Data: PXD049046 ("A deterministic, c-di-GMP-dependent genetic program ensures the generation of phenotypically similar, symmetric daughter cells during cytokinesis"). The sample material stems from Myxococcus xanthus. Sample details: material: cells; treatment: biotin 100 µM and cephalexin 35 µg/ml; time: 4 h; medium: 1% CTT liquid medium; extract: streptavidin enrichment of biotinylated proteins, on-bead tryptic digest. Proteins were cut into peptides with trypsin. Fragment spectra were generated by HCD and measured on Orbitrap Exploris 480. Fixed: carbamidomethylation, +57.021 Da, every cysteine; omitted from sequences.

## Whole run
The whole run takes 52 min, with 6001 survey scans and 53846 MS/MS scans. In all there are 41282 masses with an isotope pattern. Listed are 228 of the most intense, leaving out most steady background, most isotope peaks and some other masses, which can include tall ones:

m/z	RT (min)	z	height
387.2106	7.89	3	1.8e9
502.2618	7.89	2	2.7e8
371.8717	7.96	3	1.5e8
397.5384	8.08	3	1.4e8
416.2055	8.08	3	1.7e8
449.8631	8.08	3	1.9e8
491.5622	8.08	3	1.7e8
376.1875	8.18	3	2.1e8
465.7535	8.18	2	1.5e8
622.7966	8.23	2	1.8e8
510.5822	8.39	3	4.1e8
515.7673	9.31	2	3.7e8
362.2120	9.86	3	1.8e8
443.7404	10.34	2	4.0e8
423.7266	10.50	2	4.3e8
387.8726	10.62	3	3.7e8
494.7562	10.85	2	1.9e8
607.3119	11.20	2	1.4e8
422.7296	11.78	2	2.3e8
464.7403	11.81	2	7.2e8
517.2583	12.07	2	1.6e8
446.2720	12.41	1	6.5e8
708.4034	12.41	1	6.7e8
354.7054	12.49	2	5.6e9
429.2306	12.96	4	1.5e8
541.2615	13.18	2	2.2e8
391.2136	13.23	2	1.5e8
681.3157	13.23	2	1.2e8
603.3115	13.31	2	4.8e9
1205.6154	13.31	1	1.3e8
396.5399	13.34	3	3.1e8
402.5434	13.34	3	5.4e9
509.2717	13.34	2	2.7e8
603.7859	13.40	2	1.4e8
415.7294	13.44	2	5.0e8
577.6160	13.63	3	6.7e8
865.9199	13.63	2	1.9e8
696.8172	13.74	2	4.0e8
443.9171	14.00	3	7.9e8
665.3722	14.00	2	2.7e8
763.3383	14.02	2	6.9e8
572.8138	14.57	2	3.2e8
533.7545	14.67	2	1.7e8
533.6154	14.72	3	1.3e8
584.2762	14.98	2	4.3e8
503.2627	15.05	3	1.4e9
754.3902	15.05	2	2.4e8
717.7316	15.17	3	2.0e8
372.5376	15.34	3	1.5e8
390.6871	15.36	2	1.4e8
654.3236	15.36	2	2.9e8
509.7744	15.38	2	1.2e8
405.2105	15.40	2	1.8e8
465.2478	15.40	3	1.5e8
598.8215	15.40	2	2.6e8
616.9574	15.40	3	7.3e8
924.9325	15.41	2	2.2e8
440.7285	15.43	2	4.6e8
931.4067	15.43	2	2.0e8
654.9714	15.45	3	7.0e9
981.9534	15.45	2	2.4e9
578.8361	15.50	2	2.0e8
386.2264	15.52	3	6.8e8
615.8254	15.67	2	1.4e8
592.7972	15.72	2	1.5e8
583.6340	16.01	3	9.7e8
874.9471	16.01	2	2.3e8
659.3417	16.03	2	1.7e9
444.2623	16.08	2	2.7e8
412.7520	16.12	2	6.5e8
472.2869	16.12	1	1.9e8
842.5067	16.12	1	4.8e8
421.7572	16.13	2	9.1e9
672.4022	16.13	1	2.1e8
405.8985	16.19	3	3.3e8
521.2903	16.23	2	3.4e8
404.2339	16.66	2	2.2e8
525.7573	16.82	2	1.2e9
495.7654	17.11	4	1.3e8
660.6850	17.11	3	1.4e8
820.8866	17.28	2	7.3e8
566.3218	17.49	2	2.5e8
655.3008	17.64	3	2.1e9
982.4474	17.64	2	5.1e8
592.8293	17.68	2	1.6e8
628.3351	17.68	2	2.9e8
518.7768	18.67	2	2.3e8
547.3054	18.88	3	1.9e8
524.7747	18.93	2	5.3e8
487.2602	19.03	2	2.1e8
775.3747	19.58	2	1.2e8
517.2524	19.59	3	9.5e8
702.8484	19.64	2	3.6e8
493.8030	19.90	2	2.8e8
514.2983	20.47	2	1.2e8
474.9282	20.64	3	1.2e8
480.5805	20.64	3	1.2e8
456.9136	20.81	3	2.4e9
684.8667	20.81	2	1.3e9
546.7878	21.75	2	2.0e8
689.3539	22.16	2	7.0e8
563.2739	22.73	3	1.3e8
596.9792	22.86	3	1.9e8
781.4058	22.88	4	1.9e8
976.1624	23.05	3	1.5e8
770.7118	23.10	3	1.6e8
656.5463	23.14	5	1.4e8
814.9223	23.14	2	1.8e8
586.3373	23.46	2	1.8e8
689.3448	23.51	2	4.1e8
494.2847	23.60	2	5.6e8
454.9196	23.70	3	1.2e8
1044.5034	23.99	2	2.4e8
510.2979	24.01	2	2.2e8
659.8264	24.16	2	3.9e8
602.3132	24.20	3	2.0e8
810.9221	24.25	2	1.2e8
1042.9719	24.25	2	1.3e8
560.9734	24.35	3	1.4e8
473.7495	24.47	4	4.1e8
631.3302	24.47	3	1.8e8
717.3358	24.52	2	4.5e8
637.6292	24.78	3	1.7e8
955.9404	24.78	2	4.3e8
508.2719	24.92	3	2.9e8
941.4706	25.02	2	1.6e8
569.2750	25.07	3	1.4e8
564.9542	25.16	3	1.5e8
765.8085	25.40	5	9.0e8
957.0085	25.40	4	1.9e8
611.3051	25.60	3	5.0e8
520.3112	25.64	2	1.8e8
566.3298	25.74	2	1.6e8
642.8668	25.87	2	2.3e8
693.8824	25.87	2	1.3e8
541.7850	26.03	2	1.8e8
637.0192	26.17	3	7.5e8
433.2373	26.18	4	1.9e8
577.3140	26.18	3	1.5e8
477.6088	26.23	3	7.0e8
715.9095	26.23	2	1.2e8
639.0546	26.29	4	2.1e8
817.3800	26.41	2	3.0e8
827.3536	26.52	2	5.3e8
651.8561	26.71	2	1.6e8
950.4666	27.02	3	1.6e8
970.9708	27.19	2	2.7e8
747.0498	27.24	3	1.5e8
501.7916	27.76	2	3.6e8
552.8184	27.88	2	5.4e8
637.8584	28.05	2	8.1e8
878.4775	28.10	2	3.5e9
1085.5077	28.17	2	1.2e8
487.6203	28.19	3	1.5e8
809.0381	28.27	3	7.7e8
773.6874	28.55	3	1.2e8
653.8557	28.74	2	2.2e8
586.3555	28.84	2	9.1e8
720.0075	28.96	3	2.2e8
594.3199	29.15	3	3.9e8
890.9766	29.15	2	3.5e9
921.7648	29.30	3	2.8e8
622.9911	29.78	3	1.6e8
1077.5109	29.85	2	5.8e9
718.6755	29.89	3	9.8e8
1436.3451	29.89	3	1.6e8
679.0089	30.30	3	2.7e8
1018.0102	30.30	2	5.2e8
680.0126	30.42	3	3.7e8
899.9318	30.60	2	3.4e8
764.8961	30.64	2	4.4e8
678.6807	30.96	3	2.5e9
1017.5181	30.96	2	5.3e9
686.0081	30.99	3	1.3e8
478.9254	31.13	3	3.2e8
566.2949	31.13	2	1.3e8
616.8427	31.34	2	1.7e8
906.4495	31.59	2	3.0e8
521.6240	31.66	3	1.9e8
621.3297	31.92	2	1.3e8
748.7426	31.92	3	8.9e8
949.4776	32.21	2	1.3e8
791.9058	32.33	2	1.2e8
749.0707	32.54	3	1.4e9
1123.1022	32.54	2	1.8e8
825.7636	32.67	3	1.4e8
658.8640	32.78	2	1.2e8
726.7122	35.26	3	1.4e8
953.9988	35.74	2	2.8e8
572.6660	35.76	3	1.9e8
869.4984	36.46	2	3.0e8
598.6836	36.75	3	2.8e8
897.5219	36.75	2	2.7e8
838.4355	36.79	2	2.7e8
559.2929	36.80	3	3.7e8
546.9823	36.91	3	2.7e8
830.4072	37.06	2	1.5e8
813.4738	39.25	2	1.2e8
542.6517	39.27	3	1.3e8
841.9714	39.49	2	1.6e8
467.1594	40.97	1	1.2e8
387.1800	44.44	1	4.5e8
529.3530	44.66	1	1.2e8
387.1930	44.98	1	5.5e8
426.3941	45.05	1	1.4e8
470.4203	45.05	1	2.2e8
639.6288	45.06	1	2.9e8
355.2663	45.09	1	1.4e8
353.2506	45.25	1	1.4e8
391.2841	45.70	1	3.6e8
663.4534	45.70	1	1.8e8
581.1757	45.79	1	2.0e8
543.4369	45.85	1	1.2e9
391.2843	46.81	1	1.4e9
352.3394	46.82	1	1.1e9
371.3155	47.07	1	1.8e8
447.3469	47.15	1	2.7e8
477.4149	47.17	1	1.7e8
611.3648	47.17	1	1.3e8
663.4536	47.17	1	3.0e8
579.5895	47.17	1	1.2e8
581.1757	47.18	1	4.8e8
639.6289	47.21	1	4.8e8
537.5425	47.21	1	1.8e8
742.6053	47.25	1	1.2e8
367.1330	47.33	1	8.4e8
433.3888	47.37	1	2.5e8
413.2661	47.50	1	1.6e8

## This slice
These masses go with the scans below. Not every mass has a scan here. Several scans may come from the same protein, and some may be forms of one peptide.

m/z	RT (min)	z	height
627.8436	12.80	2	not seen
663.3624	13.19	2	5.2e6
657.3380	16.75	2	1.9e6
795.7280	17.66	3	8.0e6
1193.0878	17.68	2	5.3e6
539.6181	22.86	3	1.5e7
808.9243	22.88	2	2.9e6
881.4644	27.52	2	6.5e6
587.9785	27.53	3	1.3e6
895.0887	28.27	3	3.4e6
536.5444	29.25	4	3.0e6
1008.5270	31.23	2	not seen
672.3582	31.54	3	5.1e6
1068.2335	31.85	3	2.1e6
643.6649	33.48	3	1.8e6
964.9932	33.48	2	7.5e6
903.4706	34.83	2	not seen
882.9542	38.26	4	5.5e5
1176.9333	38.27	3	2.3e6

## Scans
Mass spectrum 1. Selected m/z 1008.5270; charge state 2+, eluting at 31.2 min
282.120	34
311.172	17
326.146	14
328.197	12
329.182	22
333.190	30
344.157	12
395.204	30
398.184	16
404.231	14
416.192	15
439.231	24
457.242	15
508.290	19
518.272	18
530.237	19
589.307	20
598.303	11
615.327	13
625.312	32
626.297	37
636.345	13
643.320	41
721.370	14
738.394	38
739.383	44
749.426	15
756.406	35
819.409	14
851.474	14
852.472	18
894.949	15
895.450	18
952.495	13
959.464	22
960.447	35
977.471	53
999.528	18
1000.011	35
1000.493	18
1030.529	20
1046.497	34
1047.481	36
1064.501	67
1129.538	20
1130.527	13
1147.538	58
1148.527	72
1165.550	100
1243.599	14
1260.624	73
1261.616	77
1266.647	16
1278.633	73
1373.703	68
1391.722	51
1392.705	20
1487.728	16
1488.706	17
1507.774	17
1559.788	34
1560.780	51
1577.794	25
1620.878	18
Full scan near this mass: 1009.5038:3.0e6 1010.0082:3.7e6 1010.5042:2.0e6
ID: SGHIIQLSTQSLLM[Oxidation]DSIR with an M+1 precursor (20%); DLPDIALLAM[Oxidation]AREIDSTR (5%)
From: DUF4388 domain-containing protein (HNV28_31750, A0A7Y4MUN7), if the peptide is right
Peak assignments (best match): 282.120 (b3), 625.312 (y11-NH3(2+)), 395.204 (b4), 508.290 (b5), 999.528 (precursor-NH3(2+)), 1620.878 (y14), 1507.774 (y13), 1266.647 (y11), 749.426 (b7), 636.345 (b6)

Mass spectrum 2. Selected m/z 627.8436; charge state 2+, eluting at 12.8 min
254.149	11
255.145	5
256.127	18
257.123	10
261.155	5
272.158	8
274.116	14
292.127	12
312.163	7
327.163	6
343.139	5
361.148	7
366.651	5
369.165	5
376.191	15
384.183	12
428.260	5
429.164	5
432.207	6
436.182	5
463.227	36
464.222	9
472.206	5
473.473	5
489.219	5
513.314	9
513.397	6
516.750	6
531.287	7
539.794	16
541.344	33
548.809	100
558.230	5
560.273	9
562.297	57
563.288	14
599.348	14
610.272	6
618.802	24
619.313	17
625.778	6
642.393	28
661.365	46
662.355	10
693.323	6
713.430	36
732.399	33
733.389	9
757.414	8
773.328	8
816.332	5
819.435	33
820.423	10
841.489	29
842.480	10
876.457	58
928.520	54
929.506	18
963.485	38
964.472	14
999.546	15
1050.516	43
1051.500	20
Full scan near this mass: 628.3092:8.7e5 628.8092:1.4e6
ID: ASPASQATPVAVR (99%)
From: Iron-sulfur cluster assembly accessory protein (HNV28_07690, A0A7Y4MPT8)
Peak assignments: 548.809 (y11(2+)), 928.520 (y9), 963.485 (b11-H2O), 713.430 (y7), 541.344 (y5), 841.489 (y8), 642.393 (y6), 256.127 (b3), 964.472 (b11-NH3), 327.163 (b4)

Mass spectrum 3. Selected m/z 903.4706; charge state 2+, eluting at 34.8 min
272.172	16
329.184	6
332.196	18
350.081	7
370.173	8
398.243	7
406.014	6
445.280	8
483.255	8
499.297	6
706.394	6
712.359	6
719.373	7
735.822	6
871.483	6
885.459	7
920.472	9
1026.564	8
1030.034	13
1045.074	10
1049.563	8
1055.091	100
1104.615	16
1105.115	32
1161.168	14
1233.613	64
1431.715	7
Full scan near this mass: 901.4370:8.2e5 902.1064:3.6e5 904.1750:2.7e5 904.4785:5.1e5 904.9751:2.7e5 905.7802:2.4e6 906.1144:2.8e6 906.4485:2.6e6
ID: ALFLQPSEVDLDVGFR (85%)
From: Non-ribosomal peptide synthase/polyketide synthase Ta1 (MXAN_3935, Q1D5F8)
Peak assignments: 1233.613 (y11), 332.196 (b3), 920.472 (y8), 445.280 (b4), 706.394 (y6)

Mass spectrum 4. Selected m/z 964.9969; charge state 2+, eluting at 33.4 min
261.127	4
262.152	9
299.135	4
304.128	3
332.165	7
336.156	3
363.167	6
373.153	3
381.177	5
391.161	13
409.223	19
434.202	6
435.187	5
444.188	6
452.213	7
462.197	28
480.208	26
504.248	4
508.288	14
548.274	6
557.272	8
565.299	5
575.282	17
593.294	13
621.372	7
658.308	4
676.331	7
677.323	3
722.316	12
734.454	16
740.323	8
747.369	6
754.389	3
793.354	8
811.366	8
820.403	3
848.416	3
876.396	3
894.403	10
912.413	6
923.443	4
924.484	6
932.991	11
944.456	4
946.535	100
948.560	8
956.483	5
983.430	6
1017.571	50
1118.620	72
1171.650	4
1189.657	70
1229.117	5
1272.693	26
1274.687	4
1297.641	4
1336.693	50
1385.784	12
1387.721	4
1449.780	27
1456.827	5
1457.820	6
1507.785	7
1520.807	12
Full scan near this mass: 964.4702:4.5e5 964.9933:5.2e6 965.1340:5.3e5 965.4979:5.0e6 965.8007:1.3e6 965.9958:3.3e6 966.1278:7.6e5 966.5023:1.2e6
ID: SGTYALM[Oxidation]ATAPDLLVFSR (99%)
From: DUF4388 domain-containing protein (HNV28_31750, A0A7Y4MUN7)
Peak assignments: 946.535 (y8), 1118.620 (y10), 1189.657 (y11), 1336.693 (y12), 1017.571 (y9), 462.197 (b5-H2O), 1449.780 (y13), 1272.693 (y12-CH4SO), 480.208 (b5), 409.223 (y3), 575.282 (b6-H2O), 734.454 (y6), 508.288 (y4), 593.294 (b6), 391.161 (b4-H2O), 1385.784 (y13-CH4SO), 1520.807 (y14), 722.316 (b7-H2O), 932.991 (precursor-CH4SO(2+)), 894.403 (b9-H2O), 262.152 (y2), 740.323 (b7), 811.366 (b8), 793.354 (b8-H2O), 621.372 (y5), 332.165 (internal-ALM[Oxidation]), 452.213 (a5), 676.331 (b7-CH4SO), 912.413 (b9), 747.369 (b8-CH4SO), 565.299 (a6), 956.483 (precursor-NH3(2+)), 1171.650 (y11-H2O), 261.127 (internal-LM[Oxidation]), 336.156 (internal-TYA), 848.416 (b9-CH4SO)
Likely interfering peptide: VLHVDSGDCFQGAPIFNLNTGEVEFK, charge 3, m/z 965.13; its peaks: 923.443 (y8), 983.430 (b9), 1297.641 (y11), 1507.785 (y13)

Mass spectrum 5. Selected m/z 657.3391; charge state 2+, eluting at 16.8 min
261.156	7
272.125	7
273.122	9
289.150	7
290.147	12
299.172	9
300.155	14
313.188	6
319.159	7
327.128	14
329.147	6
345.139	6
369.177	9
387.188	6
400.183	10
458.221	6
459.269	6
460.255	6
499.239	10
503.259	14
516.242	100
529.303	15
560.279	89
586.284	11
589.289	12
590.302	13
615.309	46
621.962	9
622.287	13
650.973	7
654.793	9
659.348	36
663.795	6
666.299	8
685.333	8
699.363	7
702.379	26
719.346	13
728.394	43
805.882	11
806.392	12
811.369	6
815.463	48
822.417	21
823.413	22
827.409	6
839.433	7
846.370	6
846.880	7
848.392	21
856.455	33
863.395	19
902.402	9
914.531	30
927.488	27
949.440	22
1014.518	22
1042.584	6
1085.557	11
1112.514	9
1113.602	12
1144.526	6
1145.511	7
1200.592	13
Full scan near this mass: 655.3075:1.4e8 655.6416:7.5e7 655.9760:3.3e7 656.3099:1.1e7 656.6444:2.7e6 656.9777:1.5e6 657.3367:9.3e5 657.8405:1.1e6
ID: IDASAQLVPEDR (99%)
From: DUF4388 domain-containing protein (HNV28_31750, A0A7Y4MUN7)
Peak assignments: 516.242 (y4), 615.309 (y5), 728.394 (y6), 856.455 (y7), 927.488 (y8), 1014.518 (y9), 300.155 (b3), 1200.592 (y11), 290.147 (y2), 1085.557 (y10), 586.284 (b6), 273.122 (y2-NH3), 369.177 (b4-H2O), 699.363 (b7), 839.433 (y7-NH3), 387.188 (b4), 458.221 (b5), 345.139 (internal-DASA), 313.188 (internal-AQL)
Likely interfering peptide: NSYTEEMAAAAR, charge 2, m/z 657.29; its peaks: 459.269 (y5), 719.346 (y7), 848.392 (y8), 949.440 (y9)

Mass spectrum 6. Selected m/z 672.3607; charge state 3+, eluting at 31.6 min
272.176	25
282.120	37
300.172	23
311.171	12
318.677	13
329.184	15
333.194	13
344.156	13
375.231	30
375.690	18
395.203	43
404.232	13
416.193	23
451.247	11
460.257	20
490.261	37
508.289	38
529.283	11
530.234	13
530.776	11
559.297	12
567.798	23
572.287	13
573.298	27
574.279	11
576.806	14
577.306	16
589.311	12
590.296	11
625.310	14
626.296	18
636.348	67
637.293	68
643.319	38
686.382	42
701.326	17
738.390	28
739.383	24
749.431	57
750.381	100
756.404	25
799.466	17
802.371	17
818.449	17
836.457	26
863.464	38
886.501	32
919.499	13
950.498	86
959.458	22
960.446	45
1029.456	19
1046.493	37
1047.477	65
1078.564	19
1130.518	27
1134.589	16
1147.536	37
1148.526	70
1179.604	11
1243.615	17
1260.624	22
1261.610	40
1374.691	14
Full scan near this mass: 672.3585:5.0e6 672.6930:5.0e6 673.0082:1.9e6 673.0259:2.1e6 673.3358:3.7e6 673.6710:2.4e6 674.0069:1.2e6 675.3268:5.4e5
ID: SGHIIQLSTQSLLM[Oxidation]DSIR (99%)
From: DUF4388 domain-containing protein (HNV28_31750, A0A7Y4MUN7)
Peak assignments: 750.381 (y6), 950.498 (y8), 637.293 (y5), 636.348 (b6), 749.431 (b7), 395.203 (b4), 686.382 (y6-CH4SO), 863.464 (y7), 508.289 (b5), 490.261 (y4), 282.120 (b3), 886.501 (y8-CH4SO), 375.231 (y3), 573.298 (y5-CH4SO), 836.457 (b8), 567.798 (b11-H2O(2+)), 460.257 (b9-H2O(2+)), 1078.564 (y9), 375.690 (y6(2+)), 799.466 (y7-CH4SO), 818.449 (b8-H2O), 577.306 (b11(2+) iso1), 1134.589 (b11-H2O), 329.184 (internal-QLS), 625.310 (y11-NH3(2+)), 576.806 (b11(2+)), 318.677 (b6(2+)), 919.499 (b9-H2O), 311.171 (internal-QLS-H2O), 590.296 (y10(2+)), 1179.604 (y10), 530.776 (y9-H2O(2+))

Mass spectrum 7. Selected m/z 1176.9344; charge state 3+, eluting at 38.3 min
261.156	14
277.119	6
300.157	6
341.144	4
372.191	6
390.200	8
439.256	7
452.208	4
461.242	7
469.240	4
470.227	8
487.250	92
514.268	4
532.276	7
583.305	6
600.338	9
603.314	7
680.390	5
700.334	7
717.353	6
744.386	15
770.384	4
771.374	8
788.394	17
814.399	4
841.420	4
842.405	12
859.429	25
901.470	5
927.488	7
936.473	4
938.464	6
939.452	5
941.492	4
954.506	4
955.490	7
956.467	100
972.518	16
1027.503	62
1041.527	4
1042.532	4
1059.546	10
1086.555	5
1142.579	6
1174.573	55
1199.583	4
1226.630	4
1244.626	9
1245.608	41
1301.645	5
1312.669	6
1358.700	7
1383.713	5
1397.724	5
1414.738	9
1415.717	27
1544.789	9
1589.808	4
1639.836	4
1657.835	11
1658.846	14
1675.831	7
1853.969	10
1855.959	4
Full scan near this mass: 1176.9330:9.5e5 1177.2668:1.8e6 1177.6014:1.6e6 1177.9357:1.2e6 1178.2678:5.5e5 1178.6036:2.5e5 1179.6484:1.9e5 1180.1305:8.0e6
ID: EFIAAANAALSGQGLSSSPVLEGLAFAPDGSLPENK (99%)
From: DUF4388 domain-containing protein (HNV28_31750, A0A7Y4MUN7)
Peak assignments: 956.467 (y9), 487.250 (y4), 1027.503 (y10), 1174.573 (y11), 1245.608 (y12), 1415.717 (y14), 859.429 (b9), 788.394 (b8), 972.518 (b10), 744.386 (y7), 1658.846 (y16 iso1), 261.156 (y2), 842.405 (b9-NH3), 1657.835 (y16), 1059.546 (b11), 1853.969 (y18), 1244.626 (b13), 600.338 (y5), 1414.738 (b15), 470.227 (y4-NH3), 390.200 (b3), 771.374 (b8-NH3), 439.256 (internal-PVLE), 1675.831 (b18), 955.490 (b10-NH3), 700.334 (b7-NH3), 927.488 (y18(2+)), 603.314 (b6), 461.242 (b4), 532.276 (b5), 1358.700 (y13), 277.119 (b2), 583.305 (y5-NH3), 372.191 (b3-H2O), 300.157 (internal-LEG), 717.353 (b7), 938.464 (y9-H2O), 939.452 (y9-NH3), 1301.645 (b14), 1397.724 (b15-NH3), 1639.836 (y16-H2O), 514.268 (b5-H2O), 1042.532 (b11-NH3), 841.420 (b9-H2O), 770.384 (b8-H2O), 1041.527 (b11-H2O), 341.144 (internal-PEN), 954.506 (b10-H2O), 1226.630 (b13-H2O), 469.240 (y4-H2O)

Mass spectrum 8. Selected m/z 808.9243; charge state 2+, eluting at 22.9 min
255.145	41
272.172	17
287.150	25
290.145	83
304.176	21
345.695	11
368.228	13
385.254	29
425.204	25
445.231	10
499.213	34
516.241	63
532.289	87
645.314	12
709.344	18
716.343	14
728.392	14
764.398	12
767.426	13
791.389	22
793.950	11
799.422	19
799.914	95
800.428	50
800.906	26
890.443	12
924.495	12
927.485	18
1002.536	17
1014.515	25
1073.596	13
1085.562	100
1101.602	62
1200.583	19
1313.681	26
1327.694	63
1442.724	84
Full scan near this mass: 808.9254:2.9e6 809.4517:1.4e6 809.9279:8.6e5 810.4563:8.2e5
Against scan 5, this peptide measures about 303.17 Da heavier. The peaks in common include scan 5's y2, y4, y6, y8, y9, y10 and y11. Moved by the same mass: that scan's b7 to 1002.536 (b9 here).
ID: FRIDASAQLVPEDR (99%)
From: DUF4388 domain-containing protein (HNV28_31750, A0A7Y4MUN7)
Peak assignments: 1085.562 (y10), 799.914 (precursor-H2O(2+)), 532.289 (b4), 1442.724 (b13), 290.145 (y2), 1327.694 (b12), 516.241 (y4), 1101.602 (b10), 499.213 (y4-NH3), 1313.681 (y12), 1014.515 (y9), 287.150 (b2-NH3), 304.176 (b2), 1200.583 (y11), 927.485 (y8), 1002.536 (b9), 728.392 (y6), 445.231 (b8(2+))

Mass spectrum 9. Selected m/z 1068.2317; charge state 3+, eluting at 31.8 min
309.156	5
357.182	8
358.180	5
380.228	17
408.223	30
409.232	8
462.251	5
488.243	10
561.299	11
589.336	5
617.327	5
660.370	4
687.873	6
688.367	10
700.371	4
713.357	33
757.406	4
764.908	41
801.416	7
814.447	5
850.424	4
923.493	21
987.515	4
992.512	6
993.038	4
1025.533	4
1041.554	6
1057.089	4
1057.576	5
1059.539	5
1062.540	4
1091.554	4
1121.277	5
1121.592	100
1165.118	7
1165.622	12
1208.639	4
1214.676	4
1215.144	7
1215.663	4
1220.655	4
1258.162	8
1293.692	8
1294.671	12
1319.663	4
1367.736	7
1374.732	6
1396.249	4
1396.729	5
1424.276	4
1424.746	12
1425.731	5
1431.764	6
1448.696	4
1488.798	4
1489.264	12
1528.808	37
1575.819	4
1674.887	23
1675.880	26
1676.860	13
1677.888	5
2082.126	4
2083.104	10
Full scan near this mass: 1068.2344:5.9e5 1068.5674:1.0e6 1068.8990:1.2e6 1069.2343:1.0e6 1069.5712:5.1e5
ID: LLEGGFASVTDKPLM[Oxidation]VPGPGVPTPIPQPSER (90%)
From: DUF4388 domain-containing protein (HNV28_31750, A0A7Y4MUN7)
Peak assignments: 1121.592 (y10), 764.908 (y15(2+)), 1528.808 (y15), 713.357 (y6), 408.223 (internal-PGPGV), 1675.880 (b16 iso1), 1674.887 (b16), 923.493 (y8), 1165.622 (y22(2+) iso1), 561.299 (y10(2+)), 688.367 (b7), 488.243 (y4), 1258.162 (y24(2+)), 357.182 (y6(2+)), 1293.692 (y25(2+)), 1165.118 (y22(2+)), 1431.764 (y14), 687.873 (y13(2+)), 1041.554 (b21(2+)), 1374.732 (y13), 462.251 (y8(2+)), 617.327 (b6), 814.447 (y16(2+)), 358.180 (internal-PLM[Oxidation]), 589.336 (a6), 309.156 (internal-PGPG), 1057.089 (y20(2+)), 2082.126 (b21), 660.370 (a7), 1220.655 (y11), 993.038 (y19(2+)), 1062.540 (precursor-NH3(3+)), 1575.819 (b15)

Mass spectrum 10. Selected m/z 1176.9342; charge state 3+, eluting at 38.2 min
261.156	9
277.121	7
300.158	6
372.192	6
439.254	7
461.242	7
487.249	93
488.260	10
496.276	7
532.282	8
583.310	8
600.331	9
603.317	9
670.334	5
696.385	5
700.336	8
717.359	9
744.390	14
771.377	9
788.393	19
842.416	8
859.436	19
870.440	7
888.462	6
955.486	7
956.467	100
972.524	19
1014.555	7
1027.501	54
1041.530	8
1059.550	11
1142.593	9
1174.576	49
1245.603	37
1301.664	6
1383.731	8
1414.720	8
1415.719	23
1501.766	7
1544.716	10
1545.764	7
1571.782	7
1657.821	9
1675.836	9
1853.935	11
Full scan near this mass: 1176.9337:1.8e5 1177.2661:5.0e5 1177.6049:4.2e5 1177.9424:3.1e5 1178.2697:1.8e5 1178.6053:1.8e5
The same precursor as scan 7 and at about the same time. The peaks in common include scan 7's y7, y9, y10, y11, y12, y14, y16 and y18.
ID: EFIAAANAALSGQGLSSSPVLEGLAFAPDGSLPENK (98%)
From: DUF4388 domain-containing protein (HNV28_31750, A0A7Y4MUN7)
Peak assignments: 956.467 (y9), 487.249 (y4), 1027.501 (y10), 1174.576 (y11), 1245.603 (y12), 1415.719 (y14), 972.524 (b10), 859.436 (b9), 788.393 (b8), 744.390 (y7), 1059.550 (b11), 1853.935 (y18), 771.377 (b8-NH3), 717.359 (b7), 1675.836 (b18), 1657.821 (y16), 261.156 (y2), 603.317 (b6), 600.331 (y5), 700.336 (b7-NH3), 1041.530 (b11-H2O), 842.416 (b9-NH3), 1414.720 (b15), 583.310 (y5-NH3), 532.282 (b5), 870.440 (y17-NH3(2+)), 955.486 (b10-NH3), 496.276 (internal-PVLEG), 439.254 (internal-PVLE), 277.121 (b2), 461.242 (b4), 1501.766 (b16), 1571.782 (b17-NH3), 372.192 (b3-H2O), 300.158 (internal-LEG), 1301.664 (b14), 670.334 (y6-NH3)

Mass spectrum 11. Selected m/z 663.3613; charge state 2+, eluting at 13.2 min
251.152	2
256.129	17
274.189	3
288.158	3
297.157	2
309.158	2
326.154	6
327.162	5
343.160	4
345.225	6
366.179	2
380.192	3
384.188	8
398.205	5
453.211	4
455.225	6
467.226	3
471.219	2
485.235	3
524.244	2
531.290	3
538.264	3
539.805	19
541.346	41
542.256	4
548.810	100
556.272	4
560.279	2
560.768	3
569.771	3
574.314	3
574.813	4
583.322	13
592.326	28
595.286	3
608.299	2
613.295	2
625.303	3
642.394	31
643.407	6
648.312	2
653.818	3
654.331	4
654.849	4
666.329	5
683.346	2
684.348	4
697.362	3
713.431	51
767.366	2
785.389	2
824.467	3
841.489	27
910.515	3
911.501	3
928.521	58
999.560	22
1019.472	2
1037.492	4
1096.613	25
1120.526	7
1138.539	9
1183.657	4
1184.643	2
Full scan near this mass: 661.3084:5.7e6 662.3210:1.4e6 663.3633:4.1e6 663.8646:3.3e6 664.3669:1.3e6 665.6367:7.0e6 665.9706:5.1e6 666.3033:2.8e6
Relative to scan 2, this peptide measures about 71.04 Da heavier. Recurring here: scan 2's y5, y6, y7, y8, y9 and y11(2+). Moved by the same mass: scan 2's b4 to 398.205 (b5 here).
ID: AASPASQATPVAVR (99%)
From: Iron-sulfur cluster assembly accessory protein (HNV28_07690, A0A7Y4MPT8)
Peak assignments: 548.810 (y11(2+)), 928.521 (y9), 713.431 (y7), 541.346 (y5), 642.394 (y6), 592.326 (y12(2+)), 841.489 (y8), 1096.613 (y11), 999.560 (y10), 539.805 (y11-H2O(2+)), 256.129 (internal-ASP), 583.322 (y12-H2O(2+)), 384.188 (internal-PASQ), 455.225 (internal-PASQA), 345.225 (y3), 398.205 (b5), 556.272 (internal-PASQAT), 343.160 (internal-SPAS), 654.849 (precursor-NH3(2+)), 274.189 (y2), 910.515 (y9-H2O), 595.286 (b7-H2O), 467.226 (b6-H2O), 911.501 (y9-NH3), 380.192 (b5-H2O), 824.467 (y8-NH3), 485.235 (b6), 613.295 (b7), 767.366 (b9-H2O), 309.158 (b4-H2O)

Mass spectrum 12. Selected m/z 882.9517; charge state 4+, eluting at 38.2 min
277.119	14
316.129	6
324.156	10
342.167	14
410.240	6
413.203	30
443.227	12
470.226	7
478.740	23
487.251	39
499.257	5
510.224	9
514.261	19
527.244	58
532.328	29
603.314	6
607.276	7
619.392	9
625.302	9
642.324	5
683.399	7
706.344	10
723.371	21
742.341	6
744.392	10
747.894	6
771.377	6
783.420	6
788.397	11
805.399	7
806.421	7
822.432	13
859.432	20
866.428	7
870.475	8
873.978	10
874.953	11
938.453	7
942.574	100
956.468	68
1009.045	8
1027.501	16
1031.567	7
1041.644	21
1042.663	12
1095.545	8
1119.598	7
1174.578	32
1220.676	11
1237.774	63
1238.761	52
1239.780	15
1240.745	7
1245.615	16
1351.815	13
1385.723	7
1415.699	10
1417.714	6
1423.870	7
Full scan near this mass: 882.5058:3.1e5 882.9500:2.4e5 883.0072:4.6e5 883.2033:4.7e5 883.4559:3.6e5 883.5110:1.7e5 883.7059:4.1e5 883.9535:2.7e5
The same neutral mass as scan 10, at another charge and at about the same time. The peaks in common include scan 10's b8, b9, y4, y7, y9, y10, y11 and y12.
ID: EFIAAANAALSGQGLSSSPVLEGLAFAPDGSLPENK (90%)
From: DUF4388 domain-containing protein (HNV28_31750, A0A7Y4MUN7)
Peak assignments: 956.468 (y9), 487.251 (y4), 1174.578 (y11), 478.740 (y9(2+)), 859.432 (b9), 514.261 (y10(2+)), 1245.615 (y12), 1027.501 (y10), 277.119 (b2), 443.227 (b4-H2O), 788.397 (b8), 744.392 (y7), 470.226 (y4-NH3), 938.453 (y9-H2O), 771.377 (b8-NH3), 603.314 (b6)

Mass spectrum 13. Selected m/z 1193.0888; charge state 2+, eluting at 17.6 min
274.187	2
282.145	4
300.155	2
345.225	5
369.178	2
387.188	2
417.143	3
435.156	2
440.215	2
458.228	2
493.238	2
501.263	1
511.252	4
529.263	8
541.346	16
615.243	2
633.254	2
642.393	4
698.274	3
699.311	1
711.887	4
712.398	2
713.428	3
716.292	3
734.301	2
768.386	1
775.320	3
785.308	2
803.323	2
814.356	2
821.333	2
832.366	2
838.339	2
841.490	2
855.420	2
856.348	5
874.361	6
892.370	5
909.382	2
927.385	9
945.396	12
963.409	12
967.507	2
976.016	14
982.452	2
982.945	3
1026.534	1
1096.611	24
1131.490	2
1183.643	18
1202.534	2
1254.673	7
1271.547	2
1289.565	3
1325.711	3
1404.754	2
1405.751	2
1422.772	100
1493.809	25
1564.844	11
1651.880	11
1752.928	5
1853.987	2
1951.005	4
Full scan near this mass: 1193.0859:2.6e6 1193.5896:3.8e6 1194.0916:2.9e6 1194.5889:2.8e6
Compared with scan 11, the neutral mass is about 1059.45 Da heavier. The peaks in common include that scan's y2, y3, y5, y6, y7, y8 and y11.
ID: MDSTPTTSAAPAASPASQATPVAVR (99%)
From: Iron-sulfur cluster assembly accessory protein (HNV28_07690, A0A7Y4MPT8)
Peak assignments: 1422.772 (y15), 1493.809 (y16), 1096.611 (y11), 1183.643 (y12), 541.346 (y5), 976.016 (y21(2+)), 945.396 (b10-H2O), 963.409 (b10), 1651.880 (y18), 1564.844 (y17), 529.263 (internal-PTTSAA), 1254.673 (y13), 874.361 (b9-H2O), 1752.928 (y19), 892.370 (b9), 345.225 (y3), 1951.005 (y21), 642.393 (y6), 282.145 (internal-TPT-H2O), 711.887 (y15(2+)), 417.143 (b4-H2O), 1289.565 (b14), 716.292 (b7-H2O), 1325.711 (y14), 713.428 (y7), 458.228 (internal-PTTSA), 803.323 (b8-H2O), 1202.534 (b13), 633.254 (b6), 734.301 (b7), 967.507 (y21-NH3(2+)), 821.333 (b8), 841.490 (y8), 435.156 (b4), 387.188 (internal-STPT), 1405.751 (y15-NH3), 1404.754 (y15-H2O), 1853.987 (y20), 1131.490 (b12), 615.243 (b6-H2O), 274.187 (y2), 1271.547 (b14-H2O), 300.155 (internal-TPT), 1026.534 (y22(2+))

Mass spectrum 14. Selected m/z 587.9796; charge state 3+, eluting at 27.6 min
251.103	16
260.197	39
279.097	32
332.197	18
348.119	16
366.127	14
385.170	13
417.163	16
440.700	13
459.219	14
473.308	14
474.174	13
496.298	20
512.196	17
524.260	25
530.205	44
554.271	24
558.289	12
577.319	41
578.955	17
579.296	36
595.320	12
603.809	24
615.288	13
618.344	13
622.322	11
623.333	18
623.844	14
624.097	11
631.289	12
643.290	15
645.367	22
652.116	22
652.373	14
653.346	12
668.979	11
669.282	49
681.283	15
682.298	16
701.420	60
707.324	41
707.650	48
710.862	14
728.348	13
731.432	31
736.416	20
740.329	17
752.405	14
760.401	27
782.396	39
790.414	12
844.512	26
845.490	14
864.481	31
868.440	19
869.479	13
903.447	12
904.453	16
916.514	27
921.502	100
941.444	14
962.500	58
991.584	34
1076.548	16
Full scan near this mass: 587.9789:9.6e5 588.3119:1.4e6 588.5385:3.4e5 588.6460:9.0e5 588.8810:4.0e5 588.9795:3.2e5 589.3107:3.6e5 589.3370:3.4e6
ID: VVPAGCSGLGYDLNLVK (90%)
From: Iron-sulfur cluster assembly accessory protein (HNV28_07690, A0A7Y4MPT8)
Peak assignments: 921.502 (y8), 701.420 (y6), 782.396 (y15(2+)), 864.481 (y7), 473.308 (y4), 728.348 (b8)

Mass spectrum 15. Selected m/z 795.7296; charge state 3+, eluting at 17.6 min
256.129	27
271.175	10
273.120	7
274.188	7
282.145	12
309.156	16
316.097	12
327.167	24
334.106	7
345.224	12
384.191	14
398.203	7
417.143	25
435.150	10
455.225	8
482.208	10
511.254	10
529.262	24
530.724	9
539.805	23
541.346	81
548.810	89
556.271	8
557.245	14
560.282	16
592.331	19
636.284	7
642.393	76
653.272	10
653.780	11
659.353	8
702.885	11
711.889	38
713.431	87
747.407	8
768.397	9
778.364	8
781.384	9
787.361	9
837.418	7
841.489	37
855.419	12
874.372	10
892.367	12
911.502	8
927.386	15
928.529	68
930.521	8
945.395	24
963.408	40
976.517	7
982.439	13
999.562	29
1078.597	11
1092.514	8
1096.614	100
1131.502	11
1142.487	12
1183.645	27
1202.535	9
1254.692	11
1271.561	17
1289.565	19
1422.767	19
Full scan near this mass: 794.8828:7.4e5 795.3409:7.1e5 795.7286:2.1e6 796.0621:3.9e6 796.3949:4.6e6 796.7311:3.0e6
The same neutral mass as scan 13, at another charge and at about the same time. The peaks in common include that scan's y6, y7, y8, y11, y12, y13, y15 and y15(2+).
ID: MDSTPTTSAAPAASPASQATPVAVR (99%)
From: Iron-sulfur cluster assembly accessory protein (HNV28_07690, A0A7Y4MPT8)
Peak assignments: 1096.614 (y11), 548.810 (y11(2+)), 713.431 (y7), 541.346 (y5), 642.393 (y6), 928.529 (y9), 963.408 (b10), 711.889 (y15(2+)), 841.489 (y8), 999.562 (y10), 1183.645 (y12), 256.129 (internal-ASP), 417.143 (b4-H2O), 529.262 (internal-PTTSAA), 327.167 (internal-SAAP), 945.395 (b10-H2O), 539.805 (y11-H2O(2+)), 592.331 (y12(2+)), 1422.767 (y15), 1289.565 (b14), 1271.561 (b14-H2O), 384.191 (internal-PASQ), 345.224 (y3), 316.097 (b3-H2O), 892.367 (b9), 702.885 (y15-H2O(2+)), 1078.597 (y11-H2O), 1131.502 (b12), 1254.692 (y13), 435.150 (b4), 271.175 (y5(2+)), 874.372 (b9-H2O), 1202.535 (b13), 455.225 (internal-PASQA), 556.271 (internal-PASQAT), 911.502 (y9-NH3), 747.407 (y16(2+)), 398.203 (internal-QATP), 274.188 (y2), 334.106 (b3)

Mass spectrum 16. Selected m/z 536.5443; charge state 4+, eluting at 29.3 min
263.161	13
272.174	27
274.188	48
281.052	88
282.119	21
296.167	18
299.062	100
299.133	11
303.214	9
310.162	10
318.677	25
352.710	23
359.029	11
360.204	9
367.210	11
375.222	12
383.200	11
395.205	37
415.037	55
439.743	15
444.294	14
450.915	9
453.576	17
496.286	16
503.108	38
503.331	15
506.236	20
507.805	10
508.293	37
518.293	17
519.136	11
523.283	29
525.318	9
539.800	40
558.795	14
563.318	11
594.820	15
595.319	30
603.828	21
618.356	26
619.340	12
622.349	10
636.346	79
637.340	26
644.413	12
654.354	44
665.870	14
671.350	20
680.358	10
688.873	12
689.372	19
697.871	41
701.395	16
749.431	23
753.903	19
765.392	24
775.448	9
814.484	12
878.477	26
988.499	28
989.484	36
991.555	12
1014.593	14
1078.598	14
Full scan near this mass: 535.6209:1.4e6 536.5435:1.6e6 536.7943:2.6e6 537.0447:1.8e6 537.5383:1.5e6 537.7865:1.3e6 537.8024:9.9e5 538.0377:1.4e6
Relative to scan 6, the neutral mass is about 128.09 Da heavier. Shared peaks include scan 6's b3, b4, b5, b6, b6(2+) and b7. Moved by the same mass, divided by the ion's charge: scan 6's y3 to 503.331 (y4 here), y4 to 618.356 (y5 here), y5 to 765.392 (y6 here), y6 to 878.477 (y7 here), y6(2+) to 439.743 (y7(2+) here).
ID: SGHIIQLSTQSLLM[Oxidation]DSIRK (99%)
From: DUF4388 domain-containing protein (HNV28_31750, A0A7Y4MUN7)
Peak assignments: 636.346 (b6), 654.354 (y11(2+)), 697.871 (y12(2+)), 539.800 (y9(2+)), 508.293 (b5), 395.205 (b4), 595.319 (y10-NH3(2+)), 878.477 (y7), 618.356 (y5), 318.677 (b6(2+)), 765.392 (y6), 749.431 (b7), 282.119 (b3), 603.828 (y10(2+)), 689.372 (y12-H2O(2+) iso1), 701.395 (y6-CH4SO), 496.286 (y8(2+)), 439.743 (y7(2+)), 503.331 (y4), 594.820 (y10-H2O(2+)), 665.870 (y12-CH4SO(2+)), 1078.598 (y9), 1014.593 (y9-CH4SO), 991.555 (y8), 814.484 (y7-CH4SO), 688.873 (y12-H2O(2+)), 375.222 (b7(2+)), 367.210 (a4), 383.200 (y6(2+)), 507.805 (y9-CH4SO(2+)), 310.162 (b6-NH3(2+)), 360.204 (y9(3+)), 303.214 (y2)

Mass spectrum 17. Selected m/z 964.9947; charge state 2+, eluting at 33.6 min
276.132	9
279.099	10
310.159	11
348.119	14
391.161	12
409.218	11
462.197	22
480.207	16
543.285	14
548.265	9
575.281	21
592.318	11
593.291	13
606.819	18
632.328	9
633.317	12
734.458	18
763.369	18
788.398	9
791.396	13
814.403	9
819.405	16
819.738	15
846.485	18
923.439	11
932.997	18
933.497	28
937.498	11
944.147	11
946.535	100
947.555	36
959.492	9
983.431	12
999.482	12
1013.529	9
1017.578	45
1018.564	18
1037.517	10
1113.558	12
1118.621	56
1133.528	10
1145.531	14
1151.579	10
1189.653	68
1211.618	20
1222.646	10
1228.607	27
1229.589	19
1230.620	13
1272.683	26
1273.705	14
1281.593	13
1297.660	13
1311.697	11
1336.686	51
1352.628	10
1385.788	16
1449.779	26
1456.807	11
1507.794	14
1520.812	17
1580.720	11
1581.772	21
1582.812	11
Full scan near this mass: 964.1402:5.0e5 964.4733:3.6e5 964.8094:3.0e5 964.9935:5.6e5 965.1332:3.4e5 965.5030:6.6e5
The same precursor as scan 4 and at about the same time. Shared peaks include that scan's y6, y8, y9, y10, y11, y12, y13 and y14.
ID: SGTYALM[Oxidation]ATAPDLLVFSR (99%)
From: DUF4388 domain-containing protein (HNV28_31750, A0A7Y4MUN7)
Peak assignments: 946.535 (y8), 1189.653 (y11), 1118.621 (y10), 1336.686 (y12), 1017.578 (y9), 933.497 (precursor-CH4SO(2+) iso1), 1272.683 (y12-CH4SO), 1449.779 (y13), 462.197 (b5-H2O), 575.281 (b6-H2O), 734.458 (y6), 932.997 (precursor-CH4SO(2+)), 1520.812 (y14), 480.207 (b5), 593.291 (b6), 391.161 (b4-H2O), 409.218 (y3), 1456.807 (y14-CH4SO)

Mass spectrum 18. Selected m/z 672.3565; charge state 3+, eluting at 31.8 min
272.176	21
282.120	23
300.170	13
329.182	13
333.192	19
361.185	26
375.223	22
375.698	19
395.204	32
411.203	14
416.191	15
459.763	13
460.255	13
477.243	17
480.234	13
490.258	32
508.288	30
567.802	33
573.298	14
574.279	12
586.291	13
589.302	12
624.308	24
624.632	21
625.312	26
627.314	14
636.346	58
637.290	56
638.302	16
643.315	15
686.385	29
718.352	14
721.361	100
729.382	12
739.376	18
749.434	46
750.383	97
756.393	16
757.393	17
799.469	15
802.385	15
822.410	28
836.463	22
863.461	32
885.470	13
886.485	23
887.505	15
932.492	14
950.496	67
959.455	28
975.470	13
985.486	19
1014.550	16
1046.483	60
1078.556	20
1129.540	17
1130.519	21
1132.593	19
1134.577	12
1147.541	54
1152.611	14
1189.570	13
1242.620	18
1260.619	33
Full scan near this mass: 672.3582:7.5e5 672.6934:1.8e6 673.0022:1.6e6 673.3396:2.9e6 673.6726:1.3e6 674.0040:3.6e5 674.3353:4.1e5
The same precursor as scan 6 and at about the same time. The peaks in common include that scan's b8, y4, y5, y6, y6(2+), y7, y8 and y9.
ID: SGHIIQLSTQSLLM[Oxidation]DSIR (99%)
From: DUF4388 domain-containing protein (HNV28_31750, A0A7Y4MUN7)
Peak assignments: 750.383 (y6), 950.496 (y8), 636.346 (b6), 637.290 (y5), 749.434 (b7), 567.802 (b11-H2O(2+)), 863.461 (y7), 395.204 (b4), 490.258 (y4), 508.288 (b5), 686.385 (y6-CH4SO), 625.312 (y11-NH3(2+)), 282.120 (b3), 375.223 (b7(2+)), 836.463 (b8), 1078.556 (y9), 375.698 (y6(2+)), 799.469 (y7-CH4SO), 932.492 (y8-H2O), 1152.611 (b11), 573.298 (y5-CH4SO), 329.182 (internal-QLS), 460.255 (b9-H2O(2+))

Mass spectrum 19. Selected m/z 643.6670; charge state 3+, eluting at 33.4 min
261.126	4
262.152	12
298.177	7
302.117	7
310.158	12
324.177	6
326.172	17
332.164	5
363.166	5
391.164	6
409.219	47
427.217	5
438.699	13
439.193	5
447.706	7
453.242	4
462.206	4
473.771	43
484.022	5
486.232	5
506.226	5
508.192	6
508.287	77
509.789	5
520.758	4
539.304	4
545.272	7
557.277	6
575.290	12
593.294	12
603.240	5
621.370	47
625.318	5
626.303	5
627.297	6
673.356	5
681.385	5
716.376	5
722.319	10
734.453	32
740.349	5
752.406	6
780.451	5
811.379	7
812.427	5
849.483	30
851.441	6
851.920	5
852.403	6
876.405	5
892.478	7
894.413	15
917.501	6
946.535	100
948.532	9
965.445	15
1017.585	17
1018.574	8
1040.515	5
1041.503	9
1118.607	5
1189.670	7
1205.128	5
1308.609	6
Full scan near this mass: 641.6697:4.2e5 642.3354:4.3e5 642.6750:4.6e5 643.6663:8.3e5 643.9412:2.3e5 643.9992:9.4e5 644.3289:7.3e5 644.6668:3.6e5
Same neutral mass as scan 4, at another charge and at about the same time. Recurring here: scan 4's y3, y4, y5, y6, y8, y9, y10 and y11.
ID: SGTYALM[Oxidation]ATAPDLLVFSR (99%)
From: DUF4388 domain-containing protein (HNV28_31750, A0A7Y4MUN7)
Peak assignments: 946.535 (y8), 508.287 (y4), 621.370 (y5), 409.219 (y3), 473.771 (y8(2+)), 734.453 (y6), 849.483 (y7), 1017.585 (y9), 326.172 (internal-PDL), 894.413 (b9-H2O), 965.445 (b10-H2O), 575.290 (b6-H2O), 262.152 (y2), 593.294 (b6), 722.319 (b7-H2O), 811.379 (b8), 1189.670 (y11), 752.406 (y14-NH3(2+)), 1308.609 (b13), 391.164 (b4-H2O), 1118.607 (y10), 716.376 (y13-H2O(2+)), 332.164 (internal-ALM[Oxidation]), 261.126 (internal-LM[Oxidation]), 462.206 (b5-H2O)

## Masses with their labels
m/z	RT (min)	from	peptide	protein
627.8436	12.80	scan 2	ASPASQATPVAVR	Iron-sulfur cluster assembly accessory protein (A0A7Y4MPT8)
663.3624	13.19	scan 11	AASPASQATPVAVR	Iron-sulfur cluster assembly accessory protein (A0A7Y4MPT8)
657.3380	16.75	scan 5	IDASAQLVPEDR	DUF4388 domain-containing protein (A0A7Y4MUN7)
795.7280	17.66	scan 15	MDSTPTTSAAPAASPASQATPVAVR	Iron-sulfur cluster assembly accessory protein (A0A7Y4MPT8)
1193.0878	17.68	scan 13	MDSTPTTSAAPAASPASQATPVAVR	Iron-sulfur cluster assembly accessory protein (A0A7Y4MPT8)
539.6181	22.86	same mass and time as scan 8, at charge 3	FRIDASAQLVPEDR	DUF4388 domain-containing protein (A0A7Y4MUN7)
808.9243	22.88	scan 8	FRIDASAQLVPEDR	DUF4388 domain-containing protein (A0A7Y4MUN7)
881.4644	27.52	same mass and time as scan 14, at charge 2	VVPAGCSGLGYDLNLVK	Iron-sulfur cluster assembly accessory protein (A0A7Y4MPT8)
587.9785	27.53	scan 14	VVPAGCSGLGYDLNLVK	Iron-sulfur cluster assembly accessory protein (A0A7Y4MPT8)
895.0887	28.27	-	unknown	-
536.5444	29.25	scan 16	SGHIIQLSTQSLLM[Oxidation]DSIRK	DUF4388 domain-containing protein (A0A7Y4MUN7)
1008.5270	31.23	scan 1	SGHIIQLSTQSLLM[Oxidation]DSIR with an M+1 precursor (only a guess)	DUF4388 domain-containing protein (A0A7Y4MUN7), if the peptide is right
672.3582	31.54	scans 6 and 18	SGHIIQLSTQSLLM[Oxidation]DSIR	DUF4388 domain-containing protein (A0A7Y4MUN7)
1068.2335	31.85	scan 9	LLEGGFASVTDKPLM[Oxidation]VPGPGVPTPIPQPSER	DUF4388 domain-containing protein (A0A7Y4MUN7)
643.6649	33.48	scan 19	SGTYALM[Oxidation]ATAPDLLVFSR	DUF4388 domain-containing protein (A0A7Y4MUN7)
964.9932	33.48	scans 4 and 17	SGTYALM[Oxidation]ATAPDLLVFSR	DUF4388 domain-containing protein (A0A7Y4MUN7)
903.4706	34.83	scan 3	ALFLQPSEVDLDVGFR	Non-ribosomal peptide synthase/polyketide synthase Ta1 (Q1D5F8)
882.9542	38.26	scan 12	EFIAAANAALSGQGLSSSPVLEGLAFAPDGSLPENK	DUF4388 domain-containing protein (A0A7Y4MUN7)
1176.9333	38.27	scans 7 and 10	EFIAAANAALSGQGLSSSPVLEGLAFAPDGSLPENK	DUF4388 domain-containing protein (A0A7Y4MUN7)

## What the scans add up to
- Scans 2, 11, 13, 14 and 15: 4 peptides of Iron-sulfur cluster assembly accessory protein (HNV28_07690, A0A7Y4MPT8). These scans cover residues 1-25 and 52-68 of its 129 residues.
- Scans 4, 5, 6, 7, 8, 9, 10, 12, 16, 17, 18 and 19: 7 peptides of DUF4388 domain-containing protein (HNV28_31750, A0A7Y4MUN7). These scans cover residues 41-54, 64-81, 227-245, 311-341 and 385-420 of its 481 residues. Scan 1 may belong here too.